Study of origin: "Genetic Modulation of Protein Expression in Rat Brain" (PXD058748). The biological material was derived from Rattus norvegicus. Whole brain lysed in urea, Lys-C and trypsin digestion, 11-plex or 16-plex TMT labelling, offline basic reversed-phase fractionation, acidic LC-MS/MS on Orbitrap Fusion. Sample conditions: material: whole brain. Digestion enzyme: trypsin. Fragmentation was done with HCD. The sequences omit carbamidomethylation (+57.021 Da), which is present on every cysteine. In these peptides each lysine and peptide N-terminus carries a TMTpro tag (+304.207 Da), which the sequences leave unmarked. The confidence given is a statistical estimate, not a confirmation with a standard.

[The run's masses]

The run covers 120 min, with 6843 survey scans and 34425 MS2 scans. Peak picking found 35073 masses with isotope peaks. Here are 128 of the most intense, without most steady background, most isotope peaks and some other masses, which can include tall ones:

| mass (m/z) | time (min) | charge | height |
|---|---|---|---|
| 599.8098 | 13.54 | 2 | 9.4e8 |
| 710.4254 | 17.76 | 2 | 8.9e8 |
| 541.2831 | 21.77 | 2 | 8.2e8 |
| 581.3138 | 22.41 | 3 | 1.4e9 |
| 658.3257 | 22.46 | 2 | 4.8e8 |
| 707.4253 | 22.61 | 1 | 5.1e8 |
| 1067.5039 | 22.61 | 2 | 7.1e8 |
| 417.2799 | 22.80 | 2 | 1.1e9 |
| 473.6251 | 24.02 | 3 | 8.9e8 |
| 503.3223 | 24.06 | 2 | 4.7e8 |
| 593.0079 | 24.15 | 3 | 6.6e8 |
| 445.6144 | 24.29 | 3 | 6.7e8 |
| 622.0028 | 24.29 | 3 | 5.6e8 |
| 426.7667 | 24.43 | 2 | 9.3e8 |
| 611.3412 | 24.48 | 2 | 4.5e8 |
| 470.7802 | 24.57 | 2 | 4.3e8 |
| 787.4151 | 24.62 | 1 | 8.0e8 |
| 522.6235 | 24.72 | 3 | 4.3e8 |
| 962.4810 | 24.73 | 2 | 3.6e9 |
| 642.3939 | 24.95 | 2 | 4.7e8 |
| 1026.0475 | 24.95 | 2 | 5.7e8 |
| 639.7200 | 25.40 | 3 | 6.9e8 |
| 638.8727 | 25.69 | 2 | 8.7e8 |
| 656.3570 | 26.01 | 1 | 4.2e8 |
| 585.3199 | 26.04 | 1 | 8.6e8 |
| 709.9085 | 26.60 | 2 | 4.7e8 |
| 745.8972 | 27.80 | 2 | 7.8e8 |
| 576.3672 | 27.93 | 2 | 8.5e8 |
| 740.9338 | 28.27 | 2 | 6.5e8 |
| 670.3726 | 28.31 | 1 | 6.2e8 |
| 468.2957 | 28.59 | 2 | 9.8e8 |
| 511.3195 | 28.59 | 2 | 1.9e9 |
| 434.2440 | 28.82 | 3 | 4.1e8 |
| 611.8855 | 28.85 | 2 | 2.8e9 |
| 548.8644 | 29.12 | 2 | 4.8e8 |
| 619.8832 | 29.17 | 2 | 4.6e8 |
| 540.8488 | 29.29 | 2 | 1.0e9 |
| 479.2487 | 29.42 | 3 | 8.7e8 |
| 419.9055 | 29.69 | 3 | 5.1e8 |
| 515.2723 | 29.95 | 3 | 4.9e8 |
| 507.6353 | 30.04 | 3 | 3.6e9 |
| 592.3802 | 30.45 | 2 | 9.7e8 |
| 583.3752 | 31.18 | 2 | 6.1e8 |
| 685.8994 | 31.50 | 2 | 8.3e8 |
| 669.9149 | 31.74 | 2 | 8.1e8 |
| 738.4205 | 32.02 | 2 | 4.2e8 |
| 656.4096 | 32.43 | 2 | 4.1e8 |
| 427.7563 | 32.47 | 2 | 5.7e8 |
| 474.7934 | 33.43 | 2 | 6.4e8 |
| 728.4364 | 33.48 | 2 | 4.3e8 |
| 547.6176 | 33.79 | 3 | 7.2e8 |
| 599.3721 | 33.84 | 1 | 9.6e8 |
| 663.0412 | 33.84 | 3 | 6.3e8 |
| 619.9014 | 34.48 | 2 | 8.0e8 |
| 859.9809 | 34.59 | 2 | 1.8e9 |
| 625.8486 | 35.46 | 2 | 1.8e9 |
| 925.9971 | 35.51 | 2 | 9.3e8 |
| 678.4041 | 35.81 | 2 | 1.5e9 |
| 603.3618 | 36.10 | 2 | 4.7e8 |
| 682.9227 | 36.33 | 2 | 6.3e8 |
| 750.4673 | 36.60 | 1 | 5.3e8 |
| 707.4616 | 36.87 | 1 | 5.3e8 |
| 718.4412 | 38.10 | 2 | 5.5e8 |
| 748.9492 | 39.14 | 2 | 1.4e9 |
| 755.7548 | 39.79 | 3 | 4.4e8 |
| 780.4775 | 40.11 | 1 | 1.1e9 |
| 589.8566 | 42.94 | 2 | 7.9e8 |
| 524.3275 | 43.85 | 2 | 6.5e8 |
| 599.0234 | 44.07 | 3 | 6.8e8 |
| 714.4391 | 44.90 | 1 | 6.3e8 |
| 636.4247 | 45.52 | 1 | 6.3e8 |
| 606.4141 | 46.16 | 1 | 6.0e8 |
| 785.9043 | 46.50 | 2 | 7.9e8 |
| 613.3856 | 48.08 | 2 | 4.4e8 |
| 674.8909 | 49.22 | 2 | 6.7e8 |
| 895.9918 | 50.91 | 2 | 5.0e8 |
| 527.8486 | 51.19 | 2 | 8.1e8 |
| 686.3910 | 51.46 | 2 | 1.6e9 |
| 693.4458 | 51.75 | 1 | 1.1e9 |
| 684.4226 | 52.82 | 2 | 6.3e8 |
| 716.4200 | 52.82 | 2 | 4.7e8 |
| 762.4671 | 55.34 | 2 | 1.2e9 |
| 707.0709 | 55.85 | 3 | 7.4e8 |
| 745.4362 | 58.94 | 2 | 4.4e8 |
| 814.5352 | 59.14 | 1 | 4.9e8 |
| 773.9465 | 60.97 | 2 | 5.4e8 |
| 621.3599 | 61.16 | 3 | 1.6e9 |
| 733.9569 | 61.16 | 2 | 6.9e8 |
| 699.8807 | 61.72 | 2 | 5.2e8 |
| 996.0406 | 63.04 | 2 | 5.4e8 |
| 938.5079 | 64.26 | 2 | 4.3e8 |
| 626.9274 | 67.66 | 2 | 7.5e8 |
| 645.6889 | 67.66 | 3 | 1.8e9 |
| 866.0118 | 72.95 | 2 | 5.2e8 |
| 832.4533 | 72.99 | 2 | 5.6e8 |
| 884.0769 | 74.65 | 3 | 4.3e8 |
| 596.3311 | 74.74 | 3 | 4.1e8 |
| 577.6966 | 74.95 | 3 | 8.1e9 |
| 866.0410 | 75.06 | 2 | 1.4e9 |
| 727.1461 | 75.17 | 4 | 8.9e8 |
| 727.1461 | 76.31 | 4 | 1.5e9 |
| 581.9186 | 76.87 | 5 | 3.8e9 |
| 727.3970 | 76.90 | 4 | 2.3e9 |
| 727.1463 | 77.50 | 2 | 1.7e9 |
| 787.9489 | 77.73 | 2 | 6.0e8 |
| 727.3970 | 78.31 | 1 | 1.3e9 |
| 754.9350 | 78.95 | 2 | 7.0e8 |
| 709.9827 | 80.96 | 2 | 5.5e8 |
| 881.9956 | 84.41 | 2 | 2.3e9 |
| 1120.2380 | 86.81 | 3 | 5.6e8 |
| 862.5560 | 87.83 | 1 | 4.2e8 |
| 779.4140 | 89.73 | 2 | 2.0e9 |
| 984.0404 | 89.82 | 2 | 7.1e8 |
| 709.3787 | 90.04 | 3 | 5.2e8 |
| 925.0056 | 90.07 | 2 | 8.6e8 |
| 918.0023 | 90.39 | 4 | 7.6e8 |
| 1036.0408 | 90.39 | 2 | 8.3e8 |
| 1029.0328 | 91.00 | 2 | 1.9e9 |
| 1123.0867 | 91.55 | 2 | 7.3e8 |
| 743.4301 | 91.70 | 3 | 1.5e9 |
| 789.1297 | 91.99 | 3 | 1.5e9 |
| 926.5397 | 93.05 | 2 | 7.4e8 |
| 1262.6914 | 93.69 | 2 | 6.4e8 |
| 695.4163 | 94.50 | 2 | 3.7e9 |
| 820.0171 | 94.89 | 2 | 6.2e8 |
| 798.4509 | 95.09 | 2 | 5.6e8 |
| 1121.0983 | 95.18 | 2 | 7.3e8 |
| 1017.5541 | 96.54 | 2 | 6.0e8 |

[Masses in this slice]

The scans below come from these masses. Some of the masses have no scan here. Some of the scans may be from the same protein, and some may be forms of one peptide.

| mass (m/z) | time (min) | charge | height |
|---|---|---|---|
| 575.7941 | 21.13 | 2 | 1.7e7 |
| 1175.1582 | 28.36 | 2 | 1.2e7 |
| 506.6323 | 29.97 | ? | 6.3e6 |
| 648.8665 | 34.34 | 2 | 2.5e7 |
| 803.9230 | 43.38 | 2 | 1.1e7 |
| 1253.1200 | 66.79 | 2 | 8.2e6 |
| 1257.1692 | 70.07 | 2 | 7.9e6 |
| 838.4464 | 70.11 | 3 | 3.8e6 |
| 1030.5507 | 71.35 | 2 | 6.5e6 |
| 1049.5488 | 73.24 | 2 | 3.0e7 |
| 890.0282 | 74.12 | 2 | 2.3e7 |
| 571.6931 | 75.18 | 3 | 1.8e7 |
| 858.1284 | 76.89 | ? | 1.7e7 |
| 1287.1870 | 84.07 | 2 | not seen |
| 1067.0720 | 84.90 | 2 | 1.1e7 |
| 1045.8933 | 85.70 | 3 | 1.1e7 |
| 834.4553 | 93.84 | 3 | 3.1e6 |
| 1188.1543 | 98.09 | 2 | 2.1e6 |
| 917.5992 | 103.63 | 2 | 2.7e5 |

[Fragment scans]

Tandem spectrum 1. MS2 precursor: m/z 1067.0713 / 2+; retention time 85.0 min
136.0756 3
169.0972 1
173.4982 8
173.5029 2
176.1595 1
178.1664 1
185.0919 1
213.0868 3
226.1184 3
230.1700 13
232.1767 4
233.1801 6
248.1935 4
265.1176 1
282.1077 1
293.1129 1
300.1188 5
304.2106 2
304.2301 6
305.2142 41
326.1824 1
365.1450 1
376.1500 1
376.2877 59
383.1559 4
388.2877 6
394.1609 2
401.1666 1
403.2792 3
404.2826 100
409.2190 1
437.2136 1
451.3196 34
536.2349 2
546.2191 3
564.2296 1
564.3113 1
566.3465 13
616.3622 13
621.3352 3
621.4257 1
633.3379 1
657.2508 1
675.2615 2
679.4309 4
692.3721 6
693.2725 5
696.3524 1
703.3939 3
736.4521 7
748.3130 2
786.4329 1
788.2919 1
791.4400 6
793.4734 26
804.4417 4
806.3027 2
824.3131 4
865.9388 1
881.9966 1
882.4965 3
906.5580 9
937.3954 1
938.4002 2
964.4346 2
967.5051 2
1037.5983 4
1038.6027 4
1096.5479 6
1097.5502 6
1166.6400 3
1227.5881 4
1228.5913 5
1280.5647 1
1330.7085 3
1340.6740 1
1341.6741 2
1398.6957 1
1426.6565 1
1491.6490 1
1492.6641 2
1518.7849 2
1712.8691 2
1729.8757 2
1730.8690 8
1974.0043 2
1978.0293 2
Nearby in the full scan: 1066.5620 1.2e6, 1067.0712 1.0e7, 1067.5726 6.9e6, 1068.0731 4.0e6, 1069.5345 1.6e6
Ions assigned:
| m/z | ion |
|---|---|
| 136.0756 | immonium Y |
| 185.0919 | int PD-28 |
| 213.0868 | int PD |
| 265.1176 | int TY |
| 282.1077 | int PDS-18 |
| 293.1129 | int YE |
| 300.1188 | int PDS |
| 305.2142 | whole tag |
| 376.1500 | int TYE-18 |
| 376.2877 | a1 |
| 394.1609 | int TYE |
| 401.1666 | int PDST |
| 404.2826 | b1 |
| 451.3196 | y1 |
| 564.2296 | int PDSTY |
| 566.3465 | y2 |
| 616.3622 | b3 |
| 679.4309 | y3 |
| 693.2725 | int PDSTYE |
| 703.3939 | b4 |
| 736.4521 | y4 |
| 786.4329 | b5-18 |
| 793.4734 | y5 |
| 804.4417 | b5 |
| 906.5580 | y6 |
| 967.5051 | b6 |
| 1037.5983 | y7 |
| 1038.6027 | y7 M+1 |
| 1096.5479 | b7 |
| 1097.5502 | b7 M+1 |
| 1166.6400 | y8 |
| 1227.5881 | b8 |
| 1228.5913 | b8 M+1 |
| 1340.6740 | b9 |
| 1729.8757 | y13 |
Peptide call: VPDSTYEMIGGLDK
Probability correct: 0.99
Source protein: 26S proteasome regulatory subunit 8 (Psmc5, P62198)

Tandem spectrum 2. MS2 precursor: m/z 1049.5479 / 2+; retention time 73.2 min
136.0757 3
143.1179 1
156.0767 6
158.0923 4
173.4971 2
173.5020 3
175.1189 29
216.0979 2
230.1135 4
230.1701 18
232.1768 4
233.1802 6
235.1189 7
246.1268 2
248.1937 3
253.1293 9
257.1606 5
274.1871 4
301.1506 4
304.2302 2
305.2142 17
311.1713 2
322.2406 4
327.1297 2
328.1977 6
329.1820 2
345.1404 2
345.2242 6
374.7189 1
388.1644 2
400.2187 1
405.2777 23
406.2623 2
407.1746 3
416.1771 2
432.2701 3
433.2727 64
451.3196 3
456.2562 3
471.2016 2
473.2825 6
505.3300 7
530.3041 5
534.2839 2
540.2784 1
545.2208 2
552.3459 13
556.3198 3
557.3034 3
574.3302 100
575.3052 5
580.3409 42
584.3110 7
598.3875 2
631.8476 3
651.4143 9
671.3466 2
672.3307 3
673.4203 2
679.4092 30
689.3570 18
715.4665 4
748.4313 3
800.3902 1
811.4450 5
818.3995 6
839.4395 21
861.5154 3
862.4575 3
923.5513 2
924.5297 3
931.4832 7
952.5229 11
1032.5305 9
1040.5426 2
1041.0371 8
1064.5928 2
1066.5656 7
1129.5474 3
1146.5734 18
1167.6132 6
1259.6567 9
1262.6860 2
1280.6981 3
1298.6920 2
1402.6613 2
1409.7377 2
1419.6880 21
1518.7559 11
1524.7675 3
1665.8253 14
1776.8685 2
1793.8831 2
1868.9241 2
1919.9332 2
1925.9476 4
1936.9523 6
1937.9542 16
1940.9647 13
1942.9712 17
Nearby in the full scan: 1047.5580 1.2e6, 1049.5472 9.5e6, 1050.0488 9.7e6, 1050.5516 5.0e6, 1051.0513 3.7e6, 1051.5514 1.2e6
Ions assigned:
| m/z | ion |
|---|---|
| 158.0923 | y1-17 |
| 175.1189 | y1 |
| 216.0979 | int NT |
| 230.1135 | int TQ |
| 257.1606 | y2-17 |
| 274.1871 | y2 |
| 301.1506 | int TQA |
| 305.2142 | whole tag |
| 311.1713 | int INT-18 |
| 327.1297 | int DTQ-18 |
| 328.1977 | y3-17 |
| 329.1820 | int INT |
| 345.1404 | int DTQ |
| 345.2242 | y3 |
| 388.1644 | int CIN |
| 400.2187 | int TQAV |
| 405.2777 | a1 |
| 407.1746 | int FVC |
| 416.1771 | int DTQA |
| 433.2727 | b1 |
| 456.2562 | y4-17 |
| 473.2825 | y4 |
| 552.3459 | a2 |
| 556.3198 | y5-18 |
| 557.3034 | y5-17 |
| 574.3302 | y5 |
| 580.3409 | b2 |
| 651.4143 | a3 |
| 671.3466 | y6-18 |
| 672.3307 | y6-17 |
| 679.4092 | b3 |
| 689.3570 | y6 |
| 800.3902 | y7-18 |
| 811.4450 | a4 |
| 818.3995 | y7 |
| 839.4395 | b4 |
| 924.5297 | a5 |
| 931.4832 | y8 |
| 952.5229 | b5 |
| 1032.5305 | y9 |
| 1040.5426 | parent-18(2+) |
| 1041.0371 | parent-17(2+) |
| 1066.5656 | b6 |
| 1129.5474 | y10-17 |
| 1146.5734 | y10 |
| 1167.6132 | b7 |
| 1259.6567 | y11 |
| 1262.6860 | b8-18 |
| 1280.6981 | b8 |
| 1402.6613 | y12-17 |
| 1409.7377 | b9 |
| 1419.6880 | y12 |
| 1518.7559 | y13 |
| 1524.7675 | b10 |
| 1665.8253 | y14 |
Peptide call: QFVCINTLEDTQAVR
Probability correct: 0.99
Source protein: WD repeat domain 47 (Wdr47, G3V9M3)

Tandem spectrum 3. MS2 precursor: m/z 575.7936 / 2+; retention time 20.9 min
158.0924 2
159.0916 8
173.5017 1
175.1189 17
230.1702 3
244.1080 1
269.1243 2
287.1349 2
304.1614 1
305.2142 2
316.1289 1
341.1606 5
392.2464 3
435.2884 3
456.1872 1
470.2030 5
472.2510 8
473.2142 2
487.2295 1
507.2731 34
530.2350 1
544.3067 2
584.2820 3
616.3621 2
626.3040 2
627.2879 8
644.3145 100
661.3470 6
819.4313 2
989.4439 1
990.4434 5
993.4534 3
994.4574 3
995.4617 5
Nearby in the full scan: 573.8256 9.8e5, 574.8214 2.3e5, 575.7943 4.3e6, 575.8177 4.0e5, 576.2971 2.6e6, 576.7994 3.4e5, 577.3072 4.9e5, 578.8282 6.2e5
Ions assigned:
| m/z | ion |
|---|---|
| 158.0924 | y1-17 |
| 159.0916 | immonium W |
| 175.1189 | y1 |
| 244.1080 | int GW |
| 287.1349 | y2-17 |
| 304.1614 | y2 |
| 305.2142 | whole tag |
| 316.1289 | int WE |
| 341.1606 | int PGW |
| 392.2464 | b1 |
| 456.1872 | int DPGW |
| 470.2030 | int PGWE |
| 473.2142 | y3-17 |
| 507.2731 | b2 |
| 530.2350 | y4-17 |
| 626.3040 | y5-18 |
| 627.2879 | y5-17 |
| 644.3145 | y5 |
| 661.3470 | b4 |
Peptide call: SDPGWER
Probability correct: 0.99
Source protein: non-specific serine/threonine protein kinase (Mink1, A0A0G2JV77)

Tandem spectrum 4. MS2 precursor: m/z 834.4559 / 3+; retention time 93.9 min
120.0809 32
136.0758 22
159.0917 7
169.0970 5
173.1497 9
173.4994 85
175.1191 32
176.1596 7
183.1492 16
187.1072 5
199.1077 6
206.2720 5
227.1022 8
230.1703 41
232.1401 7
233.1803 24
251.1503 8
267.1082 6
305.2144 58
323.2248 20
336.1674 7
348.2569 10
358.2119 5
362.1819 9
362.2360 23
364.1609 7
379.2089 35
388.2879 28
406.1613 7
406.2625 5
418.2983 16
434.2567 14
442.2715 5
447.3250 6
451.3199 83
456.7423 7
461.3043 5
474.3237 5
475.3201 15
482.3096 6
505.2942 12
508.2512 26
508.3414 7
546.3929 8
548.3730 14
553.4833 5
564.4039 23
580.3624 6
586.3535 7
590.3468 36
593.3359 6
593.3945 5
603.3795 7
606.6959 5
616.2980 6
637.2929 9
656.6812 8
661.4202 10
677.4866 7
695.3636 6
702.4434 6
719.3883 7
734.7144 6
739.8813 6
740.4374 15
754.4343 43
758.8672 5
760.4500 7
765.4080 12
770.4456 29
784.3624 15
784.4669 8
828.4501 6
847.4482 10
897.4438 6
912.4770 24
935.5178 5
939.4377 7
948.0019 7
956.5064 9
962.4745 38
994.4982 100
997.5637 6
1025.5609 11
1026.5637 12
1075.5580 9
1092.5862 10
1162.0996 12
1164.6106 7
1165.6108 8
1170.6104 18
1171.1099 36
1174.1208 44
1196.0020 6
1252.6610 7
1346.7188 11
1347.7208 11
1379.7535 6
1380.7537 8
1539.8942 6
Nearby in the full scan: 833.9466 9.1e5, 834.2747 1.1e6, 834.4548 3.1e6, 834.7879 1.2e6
Ions assigned:
| m/z | ion |
|---|---|
| 120.0809 | immonium F |
| 175.1191 | y1 |
| 232.1401 | y2 |
| 305.2144 | whole tag |
| 358.2119 | int PLF |
| 362.1819 | y3-17 |
| 362.2360 | b1 |
| 379.2089 | y3 |
| 406.1613 | int FEE |
| 447.3250 | a2 |
| 475.3201 | b2 |
| 508.2512 | y4 |
| 590.3468 | b3 |
| 616.2980 | int PLFEE |
| 637.2929 | y5 |
| 661.4202 | int DLK |
| 719.3883 | b4 |
| 754.4343 | b8(2+) |
| 770.4456 | y10(2+) |
| 784.3624 | y6 |
| 828.4501 | parent-18(3+) |
| 847.4482 | b5 |
| 897.4438 | y7 |
| 948.0019 | y13-17(2+) |
| 956.5064 | y13(2+) |
| 962.4745 | b6 |
| 994.4982 | y8 |
| 997.5637 | b12(2+) |
| 1075.5580 | b7 |
| 1539.8942 | y10 |
Peptide call: GLDEQDLKPLFEEFGR
Probability correct: 0.99
Source protein: CUGBP, Elav-like family member 6 (Celf6, A0A8I6GE07)

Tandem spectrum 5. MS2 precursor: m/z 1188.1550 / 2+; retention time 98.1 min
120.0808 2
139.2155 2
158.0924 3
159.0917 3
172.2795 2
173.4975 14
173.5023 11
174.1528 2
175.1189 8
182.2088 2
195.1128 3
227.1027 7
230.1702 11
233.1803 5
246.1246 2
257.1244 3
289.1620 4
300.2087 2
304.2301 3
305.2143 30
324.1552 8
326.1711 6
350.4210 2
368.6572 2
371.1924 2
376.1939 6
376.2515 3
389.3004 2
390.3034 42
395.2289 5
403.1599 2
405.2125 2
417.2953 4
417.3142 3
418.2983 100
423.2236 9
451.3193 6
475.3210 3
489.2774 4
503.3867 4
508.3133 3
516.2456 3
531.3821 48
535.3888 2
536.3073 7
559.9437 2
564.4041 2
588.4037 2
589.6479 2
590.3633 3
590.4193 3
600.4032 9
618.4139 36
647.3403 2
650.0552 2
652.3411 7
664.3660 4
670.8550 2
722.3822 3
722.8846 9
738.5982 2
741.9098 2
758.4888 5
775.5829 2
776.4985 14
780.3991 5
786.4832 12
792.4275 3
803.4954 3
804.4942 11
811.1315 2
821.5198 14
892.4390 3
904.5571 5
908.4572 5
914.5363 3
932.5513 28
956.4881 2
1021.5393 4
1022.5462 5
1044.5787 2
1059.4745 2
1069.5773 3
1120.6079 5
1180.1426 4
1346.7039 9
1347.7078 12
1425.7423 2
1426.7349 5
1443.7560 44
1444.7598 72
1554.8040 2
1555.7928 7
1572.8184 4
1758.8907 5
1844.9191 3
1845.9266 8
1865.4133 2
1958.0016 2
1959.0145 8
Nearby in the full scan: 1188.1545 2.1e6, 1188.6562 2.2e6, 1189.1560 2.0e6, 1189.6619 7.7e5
Ions assigned:
| m/z | ion |
|---|---|
| 158.0924 | y1-17 |
| 159.0917 | immonium W |
| 175.1189 | y1 |
| 195.1128 | int PP |
| 227.1027 | int PE |
| 257.1244 | int QQ |
| 289.1620 | y3 |
| 305.2143 | whole tag |
| 324.1552 | int PPE |
| 326.1711 | int PEV |
| 376.1939 | y4 |
| 390.3034 | a1 |
| 405.2125 | int QYL |
| 418.2983 | b1 |
| 423.2236 | int PPEV |
| 489.2774 | y5 |
| 503.3867 | a2 |
| 531.3821 | b2 |
| 536.3073 | int PPEVI |
| 590.4193 | a3 |
| 600.4032 | b3-18 |
| 618.4139 | b3 |
| 652.3411 | y6 |
| 664.3660 | int PPEVIQ |
| 722.3822 | y13(2+) |
| 776.4985 | a4 |
| 780.3991 | y7 |
| 786.4832 | b4-18 |
| 804.4942 | b4 |
| 904.5571 | a5 |
| 908.4572 | y8 |
| 914.5363 | b5-18 |
| 932.5513 | b5 |
| 1021.5393 | y9 |
| 1022.5462 | y9 M+1 |
| 1120.6079 | y10 |
| 1346.7039 | y12 |
| 1347.7078 | y12 M+1 |
| 1425.7423 | y13-18 |
| 1426.7349 | y13-17 |
| 1443.7560 | y13 |
| 1444.7598 | y13 M+1 |
| 1844.9191 | y16 |
| 1958.0016 | y17 |
Peptide call: IISWQPPEVIQQYLSGGR
Probability correct: 0.99
Source protein: SEC14-like protein 2 (Sec14l2, Q99MS0)

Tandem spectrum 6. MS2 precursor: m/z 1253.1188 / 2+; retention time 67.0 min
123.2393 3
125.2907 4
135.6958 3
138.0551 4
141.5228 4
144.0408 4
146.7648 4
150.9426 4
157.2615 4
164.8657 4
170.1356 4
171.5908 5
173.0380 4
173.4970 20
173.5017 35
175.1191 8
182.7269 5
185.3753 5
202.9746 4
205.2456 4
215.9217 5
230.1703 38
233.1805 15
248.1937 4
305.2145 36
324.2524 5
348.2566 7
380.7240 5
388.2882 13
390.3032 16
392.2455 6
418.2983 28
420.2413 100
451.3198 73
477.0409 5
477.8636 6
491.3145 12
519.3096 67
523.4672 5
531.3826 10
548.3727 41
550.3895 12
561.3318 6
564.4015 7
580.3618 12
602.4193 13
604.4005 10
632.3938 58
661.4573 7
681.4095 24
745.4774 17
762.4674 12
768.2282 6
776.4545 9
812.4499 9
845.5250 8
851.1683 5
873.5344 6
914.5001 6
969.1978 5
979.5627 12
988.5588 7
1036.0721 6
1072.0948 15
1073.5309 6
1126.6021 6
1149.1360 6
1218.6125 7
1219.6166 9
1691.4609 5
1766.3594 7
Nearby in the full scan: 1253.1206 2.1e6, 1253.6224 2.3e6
Ions assigned:
| m/z | ion |
|---|---|
| 305.2145 | whole tag |
| 392.2455 | a1 |
| 420.2413 | b1 |
| 451.3198 | y1 |
| 491.3145 | a2 |
| 519.3096 | b2 |
| 580.3618 | y2 |
| 604.4005 | a3 |
| 632.3938 | b3 |
| 681.4095 | y3 |
| 745.4774 | b4 |
| 812.4499 | y4 |
| 873.5344 | b5 |
| 988.5588 | b6 |
| 1073.5309 | y6 |
| 1218.6125 | b8 |
| 1219.6166 | b8 M+1 |
Peptide call: DVILQDDDVDCTMTEK
Probability correct: 0.99
Source protein: Protein kinase C epsilon type (Prkce, P09216)

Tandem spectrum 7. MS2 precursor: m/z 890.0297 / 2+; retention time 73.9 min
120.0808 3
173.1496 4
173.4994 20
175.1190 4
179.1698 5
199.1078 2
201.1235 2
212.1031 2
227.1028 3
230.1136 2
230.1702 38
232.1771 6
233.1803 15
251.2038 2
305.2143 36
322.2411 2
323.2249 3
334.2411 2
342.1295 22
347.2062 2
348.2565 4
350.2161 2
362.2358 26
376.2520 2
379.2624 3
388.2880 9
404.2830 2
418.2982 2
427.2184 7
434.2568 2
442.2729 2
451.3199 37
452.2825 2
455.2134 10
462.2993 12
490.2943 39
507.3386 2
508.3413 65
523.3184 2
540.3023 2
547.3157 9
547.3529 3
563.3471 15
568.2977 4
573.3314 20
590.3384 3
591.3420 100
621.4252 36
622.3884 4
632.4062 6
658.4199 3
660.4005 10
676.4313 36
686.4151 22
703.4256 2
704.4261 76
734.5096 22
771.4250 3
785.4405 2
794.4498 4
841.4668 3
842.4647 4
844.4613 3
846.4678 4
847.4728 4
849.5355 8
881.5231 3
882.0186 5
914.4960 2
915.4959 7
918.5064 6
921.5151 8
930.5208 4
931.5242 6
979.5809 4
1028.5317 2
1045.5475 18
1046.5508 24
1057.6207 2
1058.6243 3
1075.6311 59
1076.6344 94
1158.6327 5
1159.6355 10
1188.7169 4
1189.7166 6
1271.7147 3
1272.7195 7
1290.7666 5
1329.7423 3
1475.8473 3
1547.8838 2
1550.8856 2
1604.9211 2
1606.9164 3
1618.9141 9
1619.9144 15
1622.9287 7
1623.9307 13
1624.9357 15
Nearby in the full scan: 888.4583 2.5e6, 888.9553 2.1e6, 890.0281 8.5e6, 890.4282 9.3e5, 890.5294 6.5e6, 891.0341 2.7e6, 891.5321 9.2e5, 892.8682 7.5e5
Ions assigned:
| m/z | ion |
|---|---|
| 199.1078 | int PE-28 |
| 212.1031 | int QT-18 |
| 227.1028 | int PE |
| 230.1136 | int QT |
| 305.2143 | whole tag |
| 334.2411 | a1 |
| 342.1295 | int PED |
| 362.2358 | b1 |
| 451.3199 | y1 |
| 455.2134 | int IPED |
| 462.2993 | a2 |
| 490.2943 | b2 |
| 508.3413 | y2 |
| 563.3471 | a3 |
| 568.2977 | int PEDIL |
| 573.3314 | b3-18 |
| 591.3420 | b3 |
| 621.4252 | y3 |
| 676.4313 | a4 |
| 686.4151 | b4-18 |
| 704.4261 | b4 |
| 734.5096 | y4 |
| 849.5355 | y5 |
| 881.5231 | parent-17(2+) |
| 882.0186 | parent-17(2+) M+1 |
| 930.5208 | b6 |
| 1045.5475 | b7 |
| 1046.5508 | b7 M+1 |
| 1057.6207 | y7-18 |
| 1075.6311 | y7 |
| 1158.6327 | b8 |
| 1188.7169 | y8 |
| 1271.7147 | b9 |
Peptide call: GQTIPEDILGK
Probability correct: 0.99
Source protein: mitogen-activated protein kinase kinase (Map2k6, A0ABK0M3C5)

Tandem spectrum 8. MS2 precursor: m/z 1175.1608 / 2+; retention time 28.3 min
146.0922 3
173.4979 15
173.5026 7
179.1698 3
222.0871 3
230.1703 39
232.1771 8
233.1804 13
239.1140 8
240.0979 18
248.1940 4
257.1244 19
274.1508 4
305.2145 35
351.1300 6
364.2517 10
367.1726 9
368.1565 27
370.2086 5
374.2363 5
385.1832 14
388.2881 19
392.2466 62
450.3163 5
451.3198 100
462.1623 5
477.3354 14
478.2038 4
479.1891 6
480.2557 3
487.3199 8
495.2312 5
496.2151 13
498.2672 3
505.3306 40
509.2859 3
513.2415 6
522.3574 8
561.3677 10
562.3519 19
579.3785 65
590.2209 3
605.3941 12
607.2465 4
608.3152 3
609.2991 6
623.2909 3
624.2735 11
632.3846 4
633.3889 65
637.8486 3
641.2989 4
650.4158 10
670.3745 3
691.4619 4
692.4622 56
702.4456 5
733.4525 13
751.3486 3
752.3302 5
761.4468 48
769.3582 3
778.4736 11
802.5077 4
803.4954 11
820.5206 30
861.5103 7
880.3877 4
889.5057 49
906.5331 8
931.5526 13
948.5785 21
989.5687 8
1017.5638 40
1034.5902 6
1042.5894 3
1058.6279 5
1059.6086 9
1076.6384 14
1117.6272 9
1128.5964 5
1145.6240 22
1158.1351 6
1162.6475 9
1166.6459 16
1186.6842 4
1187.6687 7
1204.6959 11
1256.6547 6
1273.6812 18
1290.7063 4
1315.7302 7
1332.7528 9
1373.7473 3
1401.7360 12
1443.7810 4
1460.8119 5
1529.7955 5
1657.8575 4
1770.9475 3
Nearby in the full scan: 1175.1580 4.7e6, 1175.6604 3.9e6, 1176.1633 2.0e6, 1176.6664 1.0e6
Ions assigned:
| m/z | ion |
|---|---|
| 257.1244 | int QQ |
| 305.2145 | whole tag |
| 364.2517 | a1 |
| 370.2086 | int LQQ |
| 385.1832 | int QQQ |
| 392.2466 | b1 |
| 451.3198 | y1 |
| 477.3354 | a2 |
| 487.3199 | b2-18 |
| 498.2672 | int LQQQ |
| 505.3306 | b2 |
| 513.2415 | int QQQQ |
| 561.3677 | y2-18 |
| 562.3519 | y2-17 |
| 579.3785 | y2 |
| 605.3941 | a3 |
| 633.3889 | b3 |
| 692.4622 | y3 |
| 733.4525 | a4 |
| 761.4468 | b4 |
| 802.5077 | y4-18 |
| 803.4954 | y4-17 |
| 820.5206 | y4 |
| 861.5103 | a5 |
| 889.5057 | b5 |
| 931.5526 | y5-17 |
| 948.5785 | y5 |
| 989.5687 | a6 |
| 1017.5638 | b6 |
| 1059.6086 | y6-17 |
| 1076.6384 | y6 |
| 1117.6272 | a7 |
| 1128.5964 | b7-17 |
| 1145.6240 | b7 |
| 1166.6459 | parent-17(2+) |
| 1187.6687 | y7-17 |
| 1204.6959 | y7 |
| 1256.6547 | b8-17 |
| 1273.6812 | b8 |
| 1315.7302 | y8-17 |
| 1332.7528 | y8 |
| 1373.7473 | a9 |
| 1401.7360 | b9 |
| 1443.7810 | y9-17 |
| 1460.8119 | y9 |
| 1529.7955 | b10 |
| 1657.8575 | b11 |
| 1770.9475 | b12 |
Peptide call: SLQQQQQQQQQLQK
Probability correct: 0.99
Source protein: non-specific serine/threonine protein kinase (Mink1, A0A0G2JV77)

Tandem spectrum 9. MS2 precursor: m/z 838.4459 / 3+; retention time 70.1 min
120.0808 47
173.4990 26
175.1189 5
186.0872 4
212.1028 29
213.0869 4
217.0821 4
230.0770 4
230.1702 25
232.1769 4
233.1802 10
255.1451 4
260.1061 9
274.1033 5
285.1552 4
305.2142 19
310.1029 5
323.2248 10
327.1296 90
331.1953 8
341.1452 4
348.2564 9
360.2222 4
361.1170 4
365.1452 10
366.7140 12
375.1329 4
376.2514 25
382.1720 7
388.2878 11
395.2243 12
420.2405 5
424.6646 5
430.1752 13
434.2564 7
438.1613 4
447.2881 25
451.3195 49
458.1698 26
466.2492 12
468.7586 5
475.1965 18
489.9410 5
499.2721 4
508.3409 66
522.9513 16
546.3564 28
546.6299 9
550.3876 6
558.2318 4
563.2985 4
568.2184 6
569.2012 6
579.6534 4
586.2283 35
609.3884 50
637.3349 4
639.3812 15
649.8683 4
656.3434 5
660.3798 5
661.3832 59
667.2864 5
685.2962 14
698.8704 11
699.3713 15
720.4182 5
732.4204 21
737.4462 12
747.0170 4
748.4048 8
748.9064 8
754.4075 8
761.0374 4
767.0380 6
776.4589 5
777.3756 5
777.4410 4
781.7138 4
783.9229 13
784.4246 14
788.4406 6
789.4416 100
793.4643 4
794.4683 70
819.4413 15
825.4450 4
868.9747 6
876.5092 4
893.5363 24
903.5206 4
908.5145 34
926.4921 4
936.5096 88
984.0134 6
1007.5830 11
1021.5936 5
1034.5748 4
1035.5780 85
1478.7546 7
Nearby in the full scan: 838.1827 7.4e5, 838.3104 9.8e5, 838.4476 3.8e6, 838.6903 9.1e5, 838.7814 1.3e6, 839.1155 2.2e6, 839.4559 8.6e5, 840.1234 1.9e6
Ions assigned:
| m/z | ion |
|---|---|
| 120.0808 | immonium F |
| 186.0872 | int GQ |
| 212.1028 | int PN |
| 230.0770 | int ND |
| 260.1061 | int MQ |
| 285.1552 | int QVG |
| 305.2142 | whole tag |
| 327.1296 | int PND |
| 348.2564 | a1 |
| 360.2222 | y4-18(2+) |
| 361.1170 | int NDM |
| 375.1329 | int DMQ |
| 376.2514 | b1 |
| 447.2881 | b2 |
| 451.3195 | y1 |
| 458.1698 | int PNDM |
| 508.3409 | y2 |
| 546.3564 | b3 |
| 586.2283 | int PNDMQ |
| 609.3884 | y3 |
| 661.3832 | b4 |
| 685.2962 | int PNDMQV |
| 720.4182 | y4-17 |
| 732.4204 | b5 |
| 737.4462 | y4 |
| 776.4589 | y5-18 |
| 777.4410 | y5-17 |
| 789.4416 | b6 |
| 794.4683 | y5 |
| 876.5092 | y6-17 |
| 893.5363 | y6 |
| 908.5145 | a7 |
| 936.5096 | b7 |
| 1007.5830 | a8 |
| 1021.5936 | y7 |
| 1035.5780 | b8 |
| 1478.7546 | y11 |
Peptide call: AAVDAGFVPNDMQVGQTGK
Probability correct: 0.99
Source protein: Electron transfer flavoprotein subunit alpha, mitochondrial (Etfa, P13803)

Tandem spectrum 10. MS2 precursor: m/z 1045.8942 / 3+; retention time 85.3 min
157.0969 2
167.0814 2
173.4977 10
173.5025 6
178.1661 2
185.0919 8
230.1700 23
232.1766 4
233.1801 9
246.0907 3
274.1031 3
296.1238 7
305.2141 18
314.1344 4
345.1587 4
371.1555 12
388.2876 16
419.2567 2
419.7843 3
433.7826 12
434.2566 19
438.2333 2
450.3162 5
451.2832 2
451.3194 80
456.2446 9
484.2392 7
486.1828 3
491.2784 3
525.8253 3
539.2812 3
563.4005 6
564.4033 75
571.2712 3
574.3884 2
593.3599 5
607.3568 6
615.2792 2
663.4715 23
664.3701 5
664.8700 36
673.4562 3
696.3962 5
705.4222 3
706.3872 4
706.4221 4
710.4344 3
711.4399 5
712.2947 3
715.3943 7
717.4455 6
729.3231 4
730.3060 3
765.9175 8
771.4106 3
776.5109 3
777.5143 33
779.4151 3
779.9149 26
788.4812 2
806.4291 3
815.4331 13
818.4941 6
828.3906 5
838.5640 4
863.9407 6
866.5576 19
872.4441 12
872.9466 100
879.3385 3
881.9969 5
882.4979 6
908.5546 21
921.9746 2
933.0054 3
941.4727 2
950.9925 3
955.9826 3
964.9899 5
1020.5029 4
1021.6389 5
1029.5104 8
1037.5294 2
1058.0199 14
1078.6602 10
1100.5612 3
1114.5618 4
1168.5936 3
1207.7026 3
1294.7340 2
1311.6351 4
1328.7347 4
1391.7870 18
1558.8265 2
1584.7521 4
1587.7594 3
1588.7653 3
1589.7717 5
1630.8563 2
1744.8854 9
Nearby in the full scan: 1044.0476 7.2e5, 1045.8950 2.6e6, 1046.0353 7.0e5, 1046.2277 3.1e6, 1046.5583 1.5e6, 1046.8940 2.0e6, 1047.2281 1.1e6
Ions assigned:
| m/z | ion |
|---|---|
| 157.0969 | int PS-28 |
| 167.0814 | int PS-18 |
| 185.0919 | int PS |
| 246.0907 | int MN |
| 274.1031 | int SEG |
| 296.1238 | int PSE-18 |
| 305.2141 | whole tag |
| 314.1344 | int PSE |
| 345.1587 | int MNV |
| 371.1555 | int ADPS |
| 433.7826 | b2(2+) |
| 434.2566 | b1 |
| 451.3194 | y1 |
| 484.2392 | int PSEGL |
| 525.8253 | b4(2+) |
| 564.4033 | y2 |
| 607.3568 | b5(2+) |
| 615.2792 | int PSEGLM |
| 663.4715 | y3 |
| 664.8700 | b6(2+) |
| 696.3962 | y10(2+) |
| 706.3872 | b7-18(2+) |
| 715.3943 | b7(2+) |
| 777.5143 | y4 |
| 779.9149 | b8(2+) |
| 806.4291 | b9-18(2+) |
| 815.4331 | b9(2+) |
| 838.5640 | a2 |
| 863.9407 | b10-18(2+) |
| 866.5576 | b2 |
| 872.9466 | b10(2+) |
| 908.5546 | y5 |
| 955.9826 | b12-18(2+) |
| 964.9899 | b12(2+) |
| 1020.5029 | b13-18(2+) |
| 1021.6389 | y6 |
| 1029.5104 | b13(2+) |
| 1058.0199 | b14(2+) |
| 1078.6602 | y7 |
| 1114.5618 | b15(2+) |
| 1207.7026 | y8 |
| 1294.7340 | y9 |
| 1328.7347 | b6 |
| 1391.7870 | y10 |
| 1558.8265 | b8 |
| 1744.8854 | b10 |
Peptide call: EKPSYDTEADPSEGLMNVLK
Probability correct: 0.99
Source protein: Calcyclin-binding protein (Cacybp, Q6AYK6)

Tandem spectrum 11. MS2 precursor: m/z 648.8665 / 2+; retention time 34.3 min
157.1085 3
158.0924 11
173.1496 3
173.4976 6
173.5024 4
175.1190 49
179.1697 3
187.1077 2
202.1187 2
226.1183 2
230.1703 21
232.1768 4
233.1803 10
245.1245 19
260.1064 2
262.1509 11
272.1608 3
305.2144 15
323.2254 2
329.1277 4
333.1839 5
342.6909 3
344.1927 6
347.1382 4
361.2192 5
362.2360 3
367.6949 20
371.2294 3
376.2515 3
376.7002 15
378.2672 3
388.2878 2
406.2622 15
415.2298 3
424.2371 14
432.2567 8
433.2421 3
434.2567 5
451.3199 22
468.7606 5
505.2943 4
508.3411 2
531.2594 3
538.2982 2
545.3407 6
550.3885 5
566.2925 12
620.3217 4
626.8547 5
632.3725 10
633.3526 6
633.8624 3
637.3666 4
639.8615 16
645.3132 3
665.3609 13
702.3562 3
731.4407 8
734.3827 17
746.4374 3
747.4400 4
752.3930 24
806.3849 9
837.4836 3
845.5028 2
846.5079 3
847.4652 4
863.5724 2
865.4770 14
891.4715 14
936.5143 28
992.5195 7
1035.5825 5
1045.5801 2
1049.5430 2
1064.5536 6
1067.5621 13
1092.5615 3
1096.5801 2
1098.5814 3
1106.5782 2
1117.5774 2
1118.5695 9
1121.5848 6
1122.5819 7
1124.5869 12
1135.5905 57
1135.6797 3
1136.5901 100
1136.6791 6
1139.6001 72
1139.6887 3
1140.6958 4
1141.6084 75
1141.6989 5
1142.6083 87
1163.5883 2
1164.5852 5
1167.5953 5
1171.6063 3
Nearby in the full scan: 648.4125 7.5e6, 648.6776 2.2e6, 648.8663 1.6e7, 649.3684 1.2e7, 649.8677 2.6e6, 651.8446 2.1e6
Ions assigned:
| m/z | ion |
|---|---|
| 157.1085 | y1-18 |
| 158.0924 | y1-17 |
| 175.1190 | y1 |
| 245.1245 | y2-17 |
| 262.1509 | y2 |
| 272.1608 | int SLA |
| 305.2144 | whole tag |
| 329.1277 | int CVS-18 |
| 344.1927 | y3-17 |
| 347.1382 | int CVS |
| 361.2192 | y3 |
| 371.2294 | int VSLA |
| 378.2672 | a1 |
| 406.2622 | b1 |
| 415.2298 | y4-17 |
| 432.2567 | y4 |
| 538.2982 | a2 |
| 545.3407 | y5 |
| 566.2925 | b2 |
| 632.3725 | y6 |
| 637.3666 | a3 |
| 639.8615 | parent-18(2+) |
| 665.3609 | b3 |
| 731.4407 | y7 |
| 734.3827 | b4-18 |
| 752.3930 | b4 |
| 837.4836 | a5 |
| 847.4652 | b5-18 |
| 865.4770 | b5 |
| 891.4715 | y8 |
| 936.5143 | b6 |
| 1035.5825 | b7 |
Peptide call: TCVSLAVSR
Probability correct: 0.99
Source protein: AP-2 complex subunit alpha (Ap2a1, A0A8I6A4J2)

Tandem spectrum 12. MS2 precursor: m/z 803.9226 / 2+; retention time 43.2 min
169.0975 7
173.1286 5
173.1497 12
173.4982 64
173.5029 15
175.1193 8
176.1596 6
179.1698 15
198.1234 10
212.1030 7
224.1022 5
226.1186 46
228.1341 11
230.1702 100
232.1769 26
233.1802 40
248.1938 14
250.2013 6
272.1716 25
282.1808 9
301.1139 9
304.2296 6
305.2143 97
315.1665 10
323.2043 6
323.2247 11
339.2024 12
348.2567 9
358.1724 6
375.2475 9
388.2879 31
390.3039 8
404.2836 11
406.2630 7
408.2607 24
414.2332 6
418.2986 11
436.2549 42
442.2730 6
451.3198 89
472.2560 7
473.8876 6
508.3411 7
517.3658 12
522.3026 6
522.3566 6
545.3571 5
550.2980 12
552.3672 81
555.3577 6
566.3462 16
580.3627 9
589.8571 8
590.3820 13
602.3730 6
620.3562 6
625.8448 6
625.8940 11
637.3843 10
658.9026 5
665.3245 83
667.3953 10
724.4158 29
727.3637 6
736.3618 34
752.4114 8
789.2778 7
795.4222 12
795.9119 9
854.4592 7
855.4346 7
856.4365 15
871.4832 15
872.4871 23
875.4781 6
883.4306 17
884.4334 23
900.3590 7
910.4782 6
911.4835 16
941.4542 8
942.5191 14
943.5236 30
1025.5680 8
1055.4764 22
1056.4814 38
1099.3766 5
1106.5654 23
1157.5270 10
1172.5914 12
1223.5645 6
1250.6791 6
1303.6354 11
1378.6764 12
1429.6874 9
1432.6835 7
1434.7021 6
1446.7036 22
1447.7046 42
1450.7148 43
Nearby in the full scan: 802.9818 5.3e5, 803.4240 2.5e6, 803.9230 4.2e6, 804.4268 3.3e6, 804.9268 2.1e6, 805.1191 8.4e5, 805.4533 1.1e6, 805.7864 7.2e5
Ions assigned:
| m/z | ion |
|---|---|
| 301.1139 | int NDA |
| 305.2143 | whole tag |
| 408.2607 | a1 |
| 436.2549 | b1 |
| 451.3198 | y1 |
| 522.3026 | a2 |
| 550.2980 | b2 |
| 552.3672 | y2 |
| 665.3245 | b3 |
| 667.3953 | y3 |
| 724.4158 | y4 |
| 736.3618 | b4 |
| 854.4592 | y5-17 |
| 855.4346 | a5 |
| 871.4832 | y5 |
| 883.4306 | b5 |
| 942.5191 | y6 |
| 1055.4764 | b7 |
Peptide call: MNDAFGDTK
Probability correct: 0.99
Source protein: Transcription intermediary factor 1-beta (Trim28, O08629)

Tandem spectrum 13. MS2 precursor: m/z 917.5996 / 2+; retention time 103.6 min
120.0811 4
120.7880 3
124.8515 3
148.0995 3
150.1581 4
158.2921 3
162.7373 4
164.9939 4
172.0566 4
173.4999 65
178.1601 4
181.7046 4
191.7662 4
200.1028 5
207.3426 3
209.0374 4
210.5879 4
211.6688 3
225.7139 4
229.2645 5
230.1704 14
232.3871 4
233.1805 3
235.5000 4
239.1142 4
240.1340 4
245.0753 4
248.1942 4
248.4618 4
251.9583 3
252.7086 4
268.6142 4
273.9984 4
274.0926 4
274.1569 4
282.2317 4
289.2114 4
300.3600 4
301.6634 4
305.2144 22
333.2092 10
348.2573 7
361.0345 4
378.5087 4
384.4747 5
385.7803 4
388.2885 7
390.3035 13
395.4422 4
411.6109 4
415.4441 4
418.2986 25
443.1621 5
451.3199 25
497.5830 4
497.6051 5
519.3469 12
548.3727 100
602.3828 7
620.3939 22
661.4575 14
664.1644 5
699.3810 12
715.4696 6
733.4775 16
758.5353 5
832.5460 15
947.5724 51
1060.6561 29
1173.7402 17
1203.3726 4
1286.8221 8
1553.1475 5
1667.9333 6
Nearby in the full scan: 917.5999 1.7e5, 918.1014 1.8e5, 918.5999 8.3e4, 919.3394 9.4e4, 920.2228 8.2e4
Ions assigned:
| m/z | ion |
|---|---|
| 305.2144 | whole tag |
| 390.3035 | a1 |
| 418.2986 | b1 |
| 451.3199 | y1 |
| 519.3469 | b2 |
| 548.3727 | y2 |
| 602.3828 | b3-18 |
| 620.3939 | b3 |
| 661.4575 | y3 |
| 715.4696 | b4-18 |
| 733.4775 | b4 |
| 832.5460 | b5 |
| 947.5724 | b6 |
| 1060.6561 | b7 |
| 1173.7402 | b8 |
| 1286.8221 | b9 |
Peptide call: LTTLVDLLLPK
Probability correct: 0.99
Source protein: Signal transducer and activator of transcription (Stat2, Q5XI26)

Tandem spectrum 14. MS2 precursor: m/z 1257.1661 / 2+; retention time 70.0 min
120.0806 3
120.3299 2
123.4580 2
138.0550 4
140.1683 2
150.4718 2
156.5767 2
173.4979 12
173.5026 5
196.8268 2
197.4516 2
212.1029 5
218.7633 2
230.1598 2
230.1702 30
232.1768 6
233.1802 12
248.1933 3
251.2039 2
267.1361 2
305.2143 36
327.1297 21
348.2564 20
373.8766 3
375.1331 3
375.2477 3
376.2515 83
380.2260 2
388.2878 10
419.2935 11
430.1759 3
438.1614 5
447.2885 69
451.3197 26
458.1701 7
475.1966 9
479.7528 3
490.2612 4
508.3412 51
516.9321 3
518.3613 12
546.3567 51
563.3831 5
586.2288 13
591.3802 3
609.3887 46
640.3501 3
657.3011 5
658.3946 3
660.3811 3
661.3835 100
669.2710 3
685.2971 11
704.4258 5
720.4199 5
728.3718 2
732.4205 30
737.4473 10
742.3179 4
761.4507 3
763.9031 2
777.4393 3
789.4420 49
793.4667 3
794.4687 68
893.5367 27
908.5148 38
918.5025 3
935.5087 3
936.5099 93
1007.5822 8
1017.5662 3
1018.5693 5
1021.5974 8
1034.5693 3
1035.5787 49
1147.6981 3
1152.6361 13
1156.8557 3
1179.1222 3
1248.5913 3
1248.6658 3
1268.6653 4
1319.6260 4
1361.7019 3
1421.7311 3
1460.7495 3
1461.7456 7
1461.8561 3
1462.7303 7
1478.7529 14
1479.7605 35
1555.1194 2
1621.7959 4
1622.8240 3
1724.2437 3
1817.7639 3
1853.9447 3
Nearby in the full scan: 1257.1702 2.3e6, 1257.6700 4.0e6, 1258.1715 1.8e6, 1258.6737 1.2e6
The same neutral mass as scan 9, in a different charge state and at about the same time. The peaks in common include scan 9's y1, y2, y3, y4, y5, y6, y7 and y11.
Ions assigned:
| m/z | ion |
|---|---|
| 120.0806 | immonium F |
| 212.1029 | int PN |
| 305.2143 | whole tag |
| 327.1297 | int PND |
| 348.2564 | a1 |
| 375.1331 | int DMQ |
| 376.2515 | b1 |
| 419.2935 | a2 |
| 447.2885 | b2 |
| 451.3197 | y1 |
| 458.1701 | int PNDM |
| 508.3412 | y2 |
| 518.3613 | a3 |
| 546.3567 | b3 |
| 586.2288 | int PNDMQ |
| 591.3802 | y3-18 |
| 609.3887 | y3 |
| 661.3835 | b4 |
| 685.2971 | int PNDMQV |
| 704.4258 | a5 |
| 720.4199 | y4-17 |
| 732.4205 | b5 |
| 737.4473 | y4 |
| 761.4507 | a6 |
| 777.4393 | y5-17 |
| 789.4420 | b6 |
| 794.4687 | y5 |
| 893.5367 | y6 |
| 908.5148 | a7 |
| 918.5025 | b7-18 |
| 936.5099 | b7 |
| 1007.5822 | a8 |
| 1017.5662 | b8-18 |
| 1021.5974 | y7 |
| 1035.5787 | b8 |
| 1152.6361 | y8 |
| 1248.6658 | parent-17(2+) |
| 1361.7019 | b11 |
| 1460.7495 | y11-18 |
| 1478.7529 | y11 |
Peptide call: AAVDAGFVPNDMQVGQTGK
Probability correct: 0.99
Source protein: Electron transfer flavoprotein subunit alpha, mitochondrial (Etfa, P13803)

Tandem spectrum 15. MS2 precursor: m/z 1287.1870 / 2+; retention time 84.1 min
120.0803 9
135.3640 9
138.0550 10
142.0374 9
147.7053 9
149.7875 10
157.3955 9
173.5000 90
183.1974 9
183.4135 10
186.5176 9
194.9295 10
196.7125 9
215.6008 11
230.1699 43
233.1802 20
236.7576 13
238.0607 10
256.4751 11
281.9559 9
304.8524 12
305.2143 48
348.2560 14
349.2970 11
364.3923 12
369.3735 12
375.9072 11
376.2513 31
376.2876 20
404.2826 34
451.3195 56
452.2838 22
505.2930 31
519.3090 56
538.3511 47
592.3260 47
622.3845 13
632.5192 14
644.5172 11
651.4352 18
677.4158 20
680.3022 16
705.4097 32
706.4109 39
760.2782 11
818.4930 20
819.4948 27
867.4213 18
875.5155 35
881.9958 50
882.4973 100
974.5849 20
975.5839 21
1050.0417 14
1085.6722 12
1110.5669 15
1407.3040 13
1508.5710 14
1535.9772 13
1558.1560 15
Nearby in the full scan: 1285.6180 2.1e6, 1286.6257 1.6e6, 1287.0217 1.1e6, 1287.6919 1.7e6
Ions assigned:
| m/z | ion |
|---|---|
| 305.2143 | whole tag |
| 348.2560 | a1 |
| 376.2513 | b1 |
| 451.3195 | y1 |
| 505.2930 | b2 |
| 538.3511 | y2 |
| 592.3260 | b3 |
| 651.4352 | y3 |
| 677.4158 | a4 |
| 705.4097 | b4 |
| 818.4930 | b5 |
| 875.5155 | b6 |
| 974.5849 | b7 |
| 975.5839 | b7 M+1 |
Peptide call: AESLIGVYPEQGDCVISK
Probability correct: 0.99
Source protein: Structural maintenance of chromosomes protein 1A (Smc1a, Q9Z1M9)

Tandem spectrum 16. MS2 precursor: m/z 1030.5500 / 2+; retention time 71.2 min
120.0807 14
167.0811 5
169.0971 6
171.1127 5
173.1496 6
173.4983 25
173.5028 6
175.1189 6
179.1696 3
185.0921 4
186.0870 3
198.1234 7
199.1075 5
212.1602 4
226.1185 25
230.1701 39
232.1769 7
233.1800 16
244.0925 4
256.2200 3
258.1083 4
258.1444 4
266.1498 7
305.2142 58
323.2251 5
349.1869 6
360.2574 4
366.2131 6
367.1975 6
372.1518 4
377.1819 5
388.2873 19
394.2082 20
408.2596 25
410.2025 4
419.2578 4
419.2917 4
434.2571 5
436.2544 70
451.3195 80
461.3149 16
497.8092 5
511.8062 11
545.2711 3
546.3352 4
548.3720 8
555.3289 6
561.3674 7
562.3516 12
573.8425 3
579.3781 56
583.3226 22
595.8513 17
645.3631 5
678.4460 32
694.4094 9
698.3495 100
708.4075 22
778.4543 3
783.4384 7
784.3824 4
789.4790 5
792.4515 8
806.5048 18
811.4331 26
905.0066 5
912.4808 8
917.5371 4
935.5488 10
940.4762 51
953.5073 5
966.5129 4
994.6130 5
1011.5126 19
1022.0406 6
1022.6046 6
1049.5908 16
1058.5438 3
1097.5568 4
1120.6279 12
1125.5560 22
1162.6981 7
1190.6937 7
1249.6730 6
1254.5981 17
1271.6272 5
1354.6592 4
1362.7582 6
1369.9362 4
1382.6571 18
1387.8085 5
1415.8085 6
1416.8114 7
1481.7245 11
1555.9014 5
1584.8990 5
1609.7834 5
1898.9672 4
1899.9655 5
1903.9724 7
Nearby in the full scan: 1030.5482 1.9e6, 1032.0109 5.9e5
Ions assigned:
| m/z | ion |
|---|---|
| 120.0807 | immonium F |
| 186.0870 | int AN |
| 244.0925 | int NE |
| 258.1083 | int EQ |
| 305.2142 | whole tag |
| 372.1518 | int NEQ |
| 408.2596 | a1 |
| 436.2544 | b1 |
| 451.3195 | y1 |
| 555.3289 | a2 |
| 561.3674 | y2-18 |
| 562.3516 | y2-17 |
| 579.3781 | y2 |
| 583.3226 | b2 |
| 678.4460 | y3 |
| 698.3495 | b3 |
| 783.4384 | a4 |
| 789.4790 | y4-17 |
| 806.5048 | y4 |
| 811.4331 | b4 |
| 912.4808 | a5 |
| 917.5371 | y5-18 |
| 935.5488 | y5 |
| 940.4762 | b5 |
| 1011.5126 | b6 |
| 1022.0406 | parent-17(2+) |
| 1049.5908 | y6 |
| 1097.5568 | a7 |
| 1120.6279 | y7 |
| 1125.5560 | b7 |
| 1249.6730 | y8 |
| 1254.5981 | b8 |
| 1354.6592 | a9 |
| 1362.7582 | y9 |
| 1382.6571 | b9 |
| 1481.7245 | b10 |
| 1609.7834 | b11 |
Peptide call: MFDLEANEQVQK
Probability correct: 0.99
Source protein: A-type potassium channel modulatory protein DPP6 (Dpp6, P46101)

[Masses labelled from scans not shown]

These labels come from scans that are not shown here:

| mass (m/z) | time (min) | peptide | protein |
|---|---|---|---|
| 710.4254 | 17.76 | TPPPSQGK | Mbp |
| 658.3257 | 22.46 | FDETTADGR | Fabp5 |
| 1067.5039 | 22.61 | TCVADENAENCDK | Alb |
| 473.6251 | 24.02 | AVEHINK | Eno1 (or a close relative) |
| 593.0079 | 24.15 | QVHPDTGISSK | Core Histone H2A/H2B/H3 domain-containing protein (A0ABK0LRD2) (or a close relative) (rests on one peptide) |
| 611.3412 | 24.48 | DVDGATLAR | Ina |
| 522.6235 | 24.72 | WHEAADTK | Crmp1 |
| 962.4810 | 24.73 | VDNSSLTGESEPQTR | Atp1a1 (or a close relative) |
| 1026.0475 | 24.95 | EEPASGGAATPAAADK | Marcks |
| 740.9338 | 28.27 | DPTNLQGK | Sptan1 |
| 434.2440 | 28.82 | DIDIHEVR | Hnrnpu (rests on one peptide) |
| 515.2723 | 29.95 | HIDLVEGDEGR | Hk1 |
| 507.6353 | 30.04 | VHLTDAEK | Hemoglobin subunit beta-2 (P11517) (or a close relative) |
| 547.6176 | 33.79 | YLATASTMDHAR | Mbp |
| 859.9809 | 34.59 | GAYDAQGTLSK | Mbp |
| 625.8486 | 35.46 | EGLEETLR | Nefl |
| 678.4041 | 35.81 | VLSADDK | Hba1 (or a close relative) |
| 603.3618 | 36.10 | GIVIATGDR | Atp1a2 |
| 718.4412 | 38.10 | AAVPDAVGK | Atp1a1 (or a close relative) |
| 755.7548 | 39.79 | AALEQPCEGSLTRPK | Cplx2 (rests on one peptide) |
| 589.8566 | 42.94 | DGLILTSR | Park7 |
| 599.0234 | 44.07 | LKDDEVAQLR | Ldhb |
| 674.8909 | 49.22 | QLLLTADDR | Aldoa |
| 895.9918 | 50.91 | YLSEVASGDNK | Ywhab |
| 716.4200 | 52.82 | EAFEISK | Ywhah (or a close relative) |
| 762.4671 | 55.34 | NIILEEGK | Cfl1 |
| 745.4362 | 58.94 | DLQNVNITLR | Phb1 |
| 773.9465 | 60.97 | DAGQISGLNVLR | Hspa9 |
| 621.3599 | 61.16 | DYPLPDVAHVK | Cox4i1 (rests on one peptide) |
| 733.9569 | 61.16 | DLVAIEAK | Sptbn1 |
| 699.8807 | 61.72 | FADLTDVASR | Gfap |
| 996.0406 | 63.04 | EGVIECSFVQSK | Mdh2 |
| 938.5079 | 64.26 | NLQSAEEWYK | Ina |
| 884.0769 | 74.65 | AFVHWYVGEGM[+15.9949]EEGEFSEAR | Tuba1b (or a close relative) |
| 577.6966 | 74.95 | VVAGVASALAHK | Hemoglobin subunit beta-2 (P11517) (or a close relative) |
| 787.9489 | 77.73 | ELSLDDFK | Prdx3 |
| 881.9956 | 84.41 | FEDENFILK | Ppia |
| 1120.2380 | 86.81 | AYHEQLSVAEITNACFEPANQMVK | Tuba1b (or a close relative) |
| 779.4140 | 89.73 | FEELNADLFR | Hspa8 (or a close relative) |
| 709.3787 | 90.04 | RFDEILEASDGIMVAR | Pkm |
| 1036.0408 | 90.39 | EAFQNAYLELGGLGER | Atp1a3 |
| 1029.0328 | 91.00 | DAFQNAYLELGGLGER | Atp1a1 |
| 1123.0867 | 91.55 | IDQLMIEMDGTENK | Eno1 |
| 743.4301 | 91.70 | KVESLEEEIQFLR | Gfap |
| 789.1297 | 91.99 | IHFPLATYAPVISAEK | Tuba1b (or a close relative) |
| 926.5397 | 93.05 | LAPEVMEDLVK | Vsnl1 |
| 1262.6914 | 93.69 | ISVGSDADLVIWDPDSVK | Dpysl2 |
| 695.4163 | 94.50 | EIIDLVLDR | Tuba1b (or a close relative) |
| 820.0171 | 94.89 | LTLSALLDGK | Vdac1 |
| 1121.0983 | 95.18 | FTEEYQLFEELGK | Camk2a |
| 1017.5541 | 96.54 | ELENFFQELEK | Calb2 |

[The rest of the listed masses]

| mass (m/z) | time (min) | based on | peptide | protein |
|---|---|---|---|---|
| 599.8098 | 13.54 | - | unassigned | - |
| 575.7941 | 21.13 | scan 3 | SDPGWER | Mink1 |
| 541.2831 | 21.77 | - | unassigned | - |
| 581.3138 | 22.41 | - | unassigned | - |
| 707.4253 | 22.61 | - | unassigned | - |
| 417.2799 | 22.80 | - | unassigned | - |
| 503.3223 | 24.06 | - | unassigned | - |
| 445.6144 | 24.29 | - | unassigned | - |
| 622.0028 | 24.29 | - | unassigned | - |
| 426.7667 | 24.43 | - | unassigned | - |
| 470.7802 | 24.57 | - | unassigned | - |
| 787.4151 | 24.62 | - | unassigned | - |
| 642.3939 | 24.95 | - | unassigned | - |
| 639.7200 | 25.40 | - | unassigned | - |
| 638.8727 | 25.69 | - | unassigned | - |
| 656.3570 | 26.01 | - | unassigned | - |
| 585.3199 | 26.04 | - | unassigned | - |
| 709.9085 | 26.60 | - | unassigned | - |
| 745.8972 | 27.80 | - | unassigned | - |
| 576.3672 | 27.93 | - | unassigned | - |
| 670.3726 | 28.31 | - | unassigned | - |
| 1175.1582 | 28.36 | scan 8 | SLQQQQQQQQQLQK | Mink1 |
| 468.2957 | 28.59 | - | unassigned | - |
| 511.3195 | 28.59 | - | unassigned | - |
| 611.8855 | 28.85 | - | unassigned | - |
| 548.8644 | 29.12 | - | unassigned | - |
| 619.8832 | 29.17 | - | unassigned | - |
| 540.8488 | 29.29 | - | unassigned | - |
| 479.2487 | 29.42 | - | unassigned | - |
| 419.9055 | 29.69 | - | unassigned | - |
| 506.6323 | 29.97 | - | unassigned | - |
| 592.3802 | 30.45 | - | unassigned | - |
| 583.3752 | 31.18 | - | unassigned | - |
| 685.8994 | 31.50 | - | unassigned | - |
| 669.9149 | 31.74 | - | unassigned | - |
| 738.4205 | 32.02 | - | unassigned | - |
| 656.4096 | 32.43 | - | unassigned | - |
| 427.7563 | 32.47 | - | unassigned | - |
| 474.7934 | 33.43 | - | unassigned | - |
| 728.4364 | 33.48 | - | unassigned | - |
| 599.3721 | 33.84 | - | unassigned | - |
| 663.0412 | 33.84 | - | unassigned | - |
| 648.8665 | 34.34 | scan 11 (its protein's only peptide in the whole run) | TCVSLAVSR | Ap2a1 (rests on one peptide) |
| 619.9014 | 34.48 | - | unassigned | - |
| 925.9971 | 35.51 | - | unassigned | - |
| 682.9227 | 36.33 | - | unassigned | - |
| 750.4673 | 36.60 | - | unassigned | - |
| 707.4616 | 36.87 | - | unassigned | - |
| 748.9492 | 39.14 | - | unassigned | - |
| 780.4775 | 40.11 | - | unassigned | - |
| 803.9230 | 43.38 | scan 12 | MNDAFGDTK | Trim28 |
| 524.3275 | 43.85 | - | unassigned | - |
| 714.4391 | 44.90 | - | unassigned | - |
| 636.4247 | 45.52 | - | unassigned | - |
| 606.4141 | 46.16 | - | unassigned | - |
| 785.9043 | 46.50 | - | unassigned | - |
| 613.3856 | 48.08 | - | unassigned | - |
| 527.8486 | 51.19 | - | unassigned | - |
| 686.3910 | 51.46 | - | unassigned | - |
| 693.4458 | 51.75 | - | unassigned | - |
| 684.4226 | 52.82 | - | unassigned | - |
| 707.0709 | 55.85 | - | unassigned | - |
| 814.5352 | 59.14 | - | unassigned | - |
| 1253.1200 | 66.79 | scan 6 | DVILQDDDVDCTMTEK | Prkce |
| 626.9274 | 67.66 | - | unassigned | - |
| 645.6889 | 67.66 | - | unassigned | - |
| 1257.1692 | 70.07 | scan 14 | AAVDAGFVPNDMQVGQTGK | Etfa |
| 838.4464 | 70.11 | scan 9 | AAVDAGFVPNDMQVGQTGK | Etfa |
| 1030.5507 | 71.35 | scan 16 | MFDLEANEQVQK | Dpp6 |
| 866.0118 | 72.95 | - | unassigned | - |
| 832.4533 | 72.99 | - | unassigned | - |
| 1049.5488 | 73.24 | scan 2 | QFVCINTLEDTQAVR | Wdr47 |
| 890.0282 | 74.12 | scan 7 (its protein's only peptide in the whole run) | GQTIPEDILGK | Map2k6 (rests on one peptide) |
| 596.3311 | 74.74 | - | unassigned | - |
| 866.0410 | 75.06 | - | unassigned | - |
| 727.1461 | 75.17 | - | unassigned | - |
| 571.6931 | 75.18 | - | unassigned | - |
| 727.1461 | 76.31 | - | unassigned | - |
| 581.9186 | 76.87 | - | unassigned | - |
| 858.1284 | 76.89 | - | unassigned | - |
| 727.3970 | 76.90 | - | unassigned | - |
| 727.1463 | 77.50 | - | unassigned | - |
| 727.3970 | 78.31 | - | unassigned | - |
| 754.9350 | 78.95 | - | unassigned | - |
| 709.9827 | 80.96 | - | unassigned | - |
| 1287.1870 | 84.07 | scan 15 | AESLIGVYPEQGDCVISK | Smc1a |
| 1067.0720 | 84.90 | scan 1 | VPDSTYEMIGGLDK | Psmc5 |
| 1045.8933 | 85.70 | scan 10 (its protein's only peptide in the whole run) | EKPSYDTEADPSEGLMNVLK | Cacybp (rests on one peptide) |
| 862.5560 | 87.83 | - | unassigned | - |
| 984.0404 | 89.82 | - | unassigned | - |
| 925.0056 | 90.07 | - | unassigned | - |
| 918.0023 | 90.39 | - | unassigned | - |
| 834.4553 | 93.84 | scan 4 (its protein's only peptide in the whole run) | GLDEQDLKPLFEEFGR | Celf6 (rests on one peptide) |
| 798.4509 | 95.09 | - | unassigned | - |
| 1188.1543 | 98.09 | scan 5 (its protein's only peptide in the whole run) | IISWQPPEVIQQYLSGGR | Sec14l2 (rests on one peptide) |
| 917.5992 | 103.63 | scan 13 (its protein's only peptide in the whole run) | LTTLVDLLLPK | Stat2 (rests on one peptide) |

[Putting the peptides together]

- Scans 3 and 8: 2 peptides of non-specific serine/threonine protein kinase (Mink1, A0A0G2JV77). These scans cover residues 507-520 and 782-788 of its 1376 residues.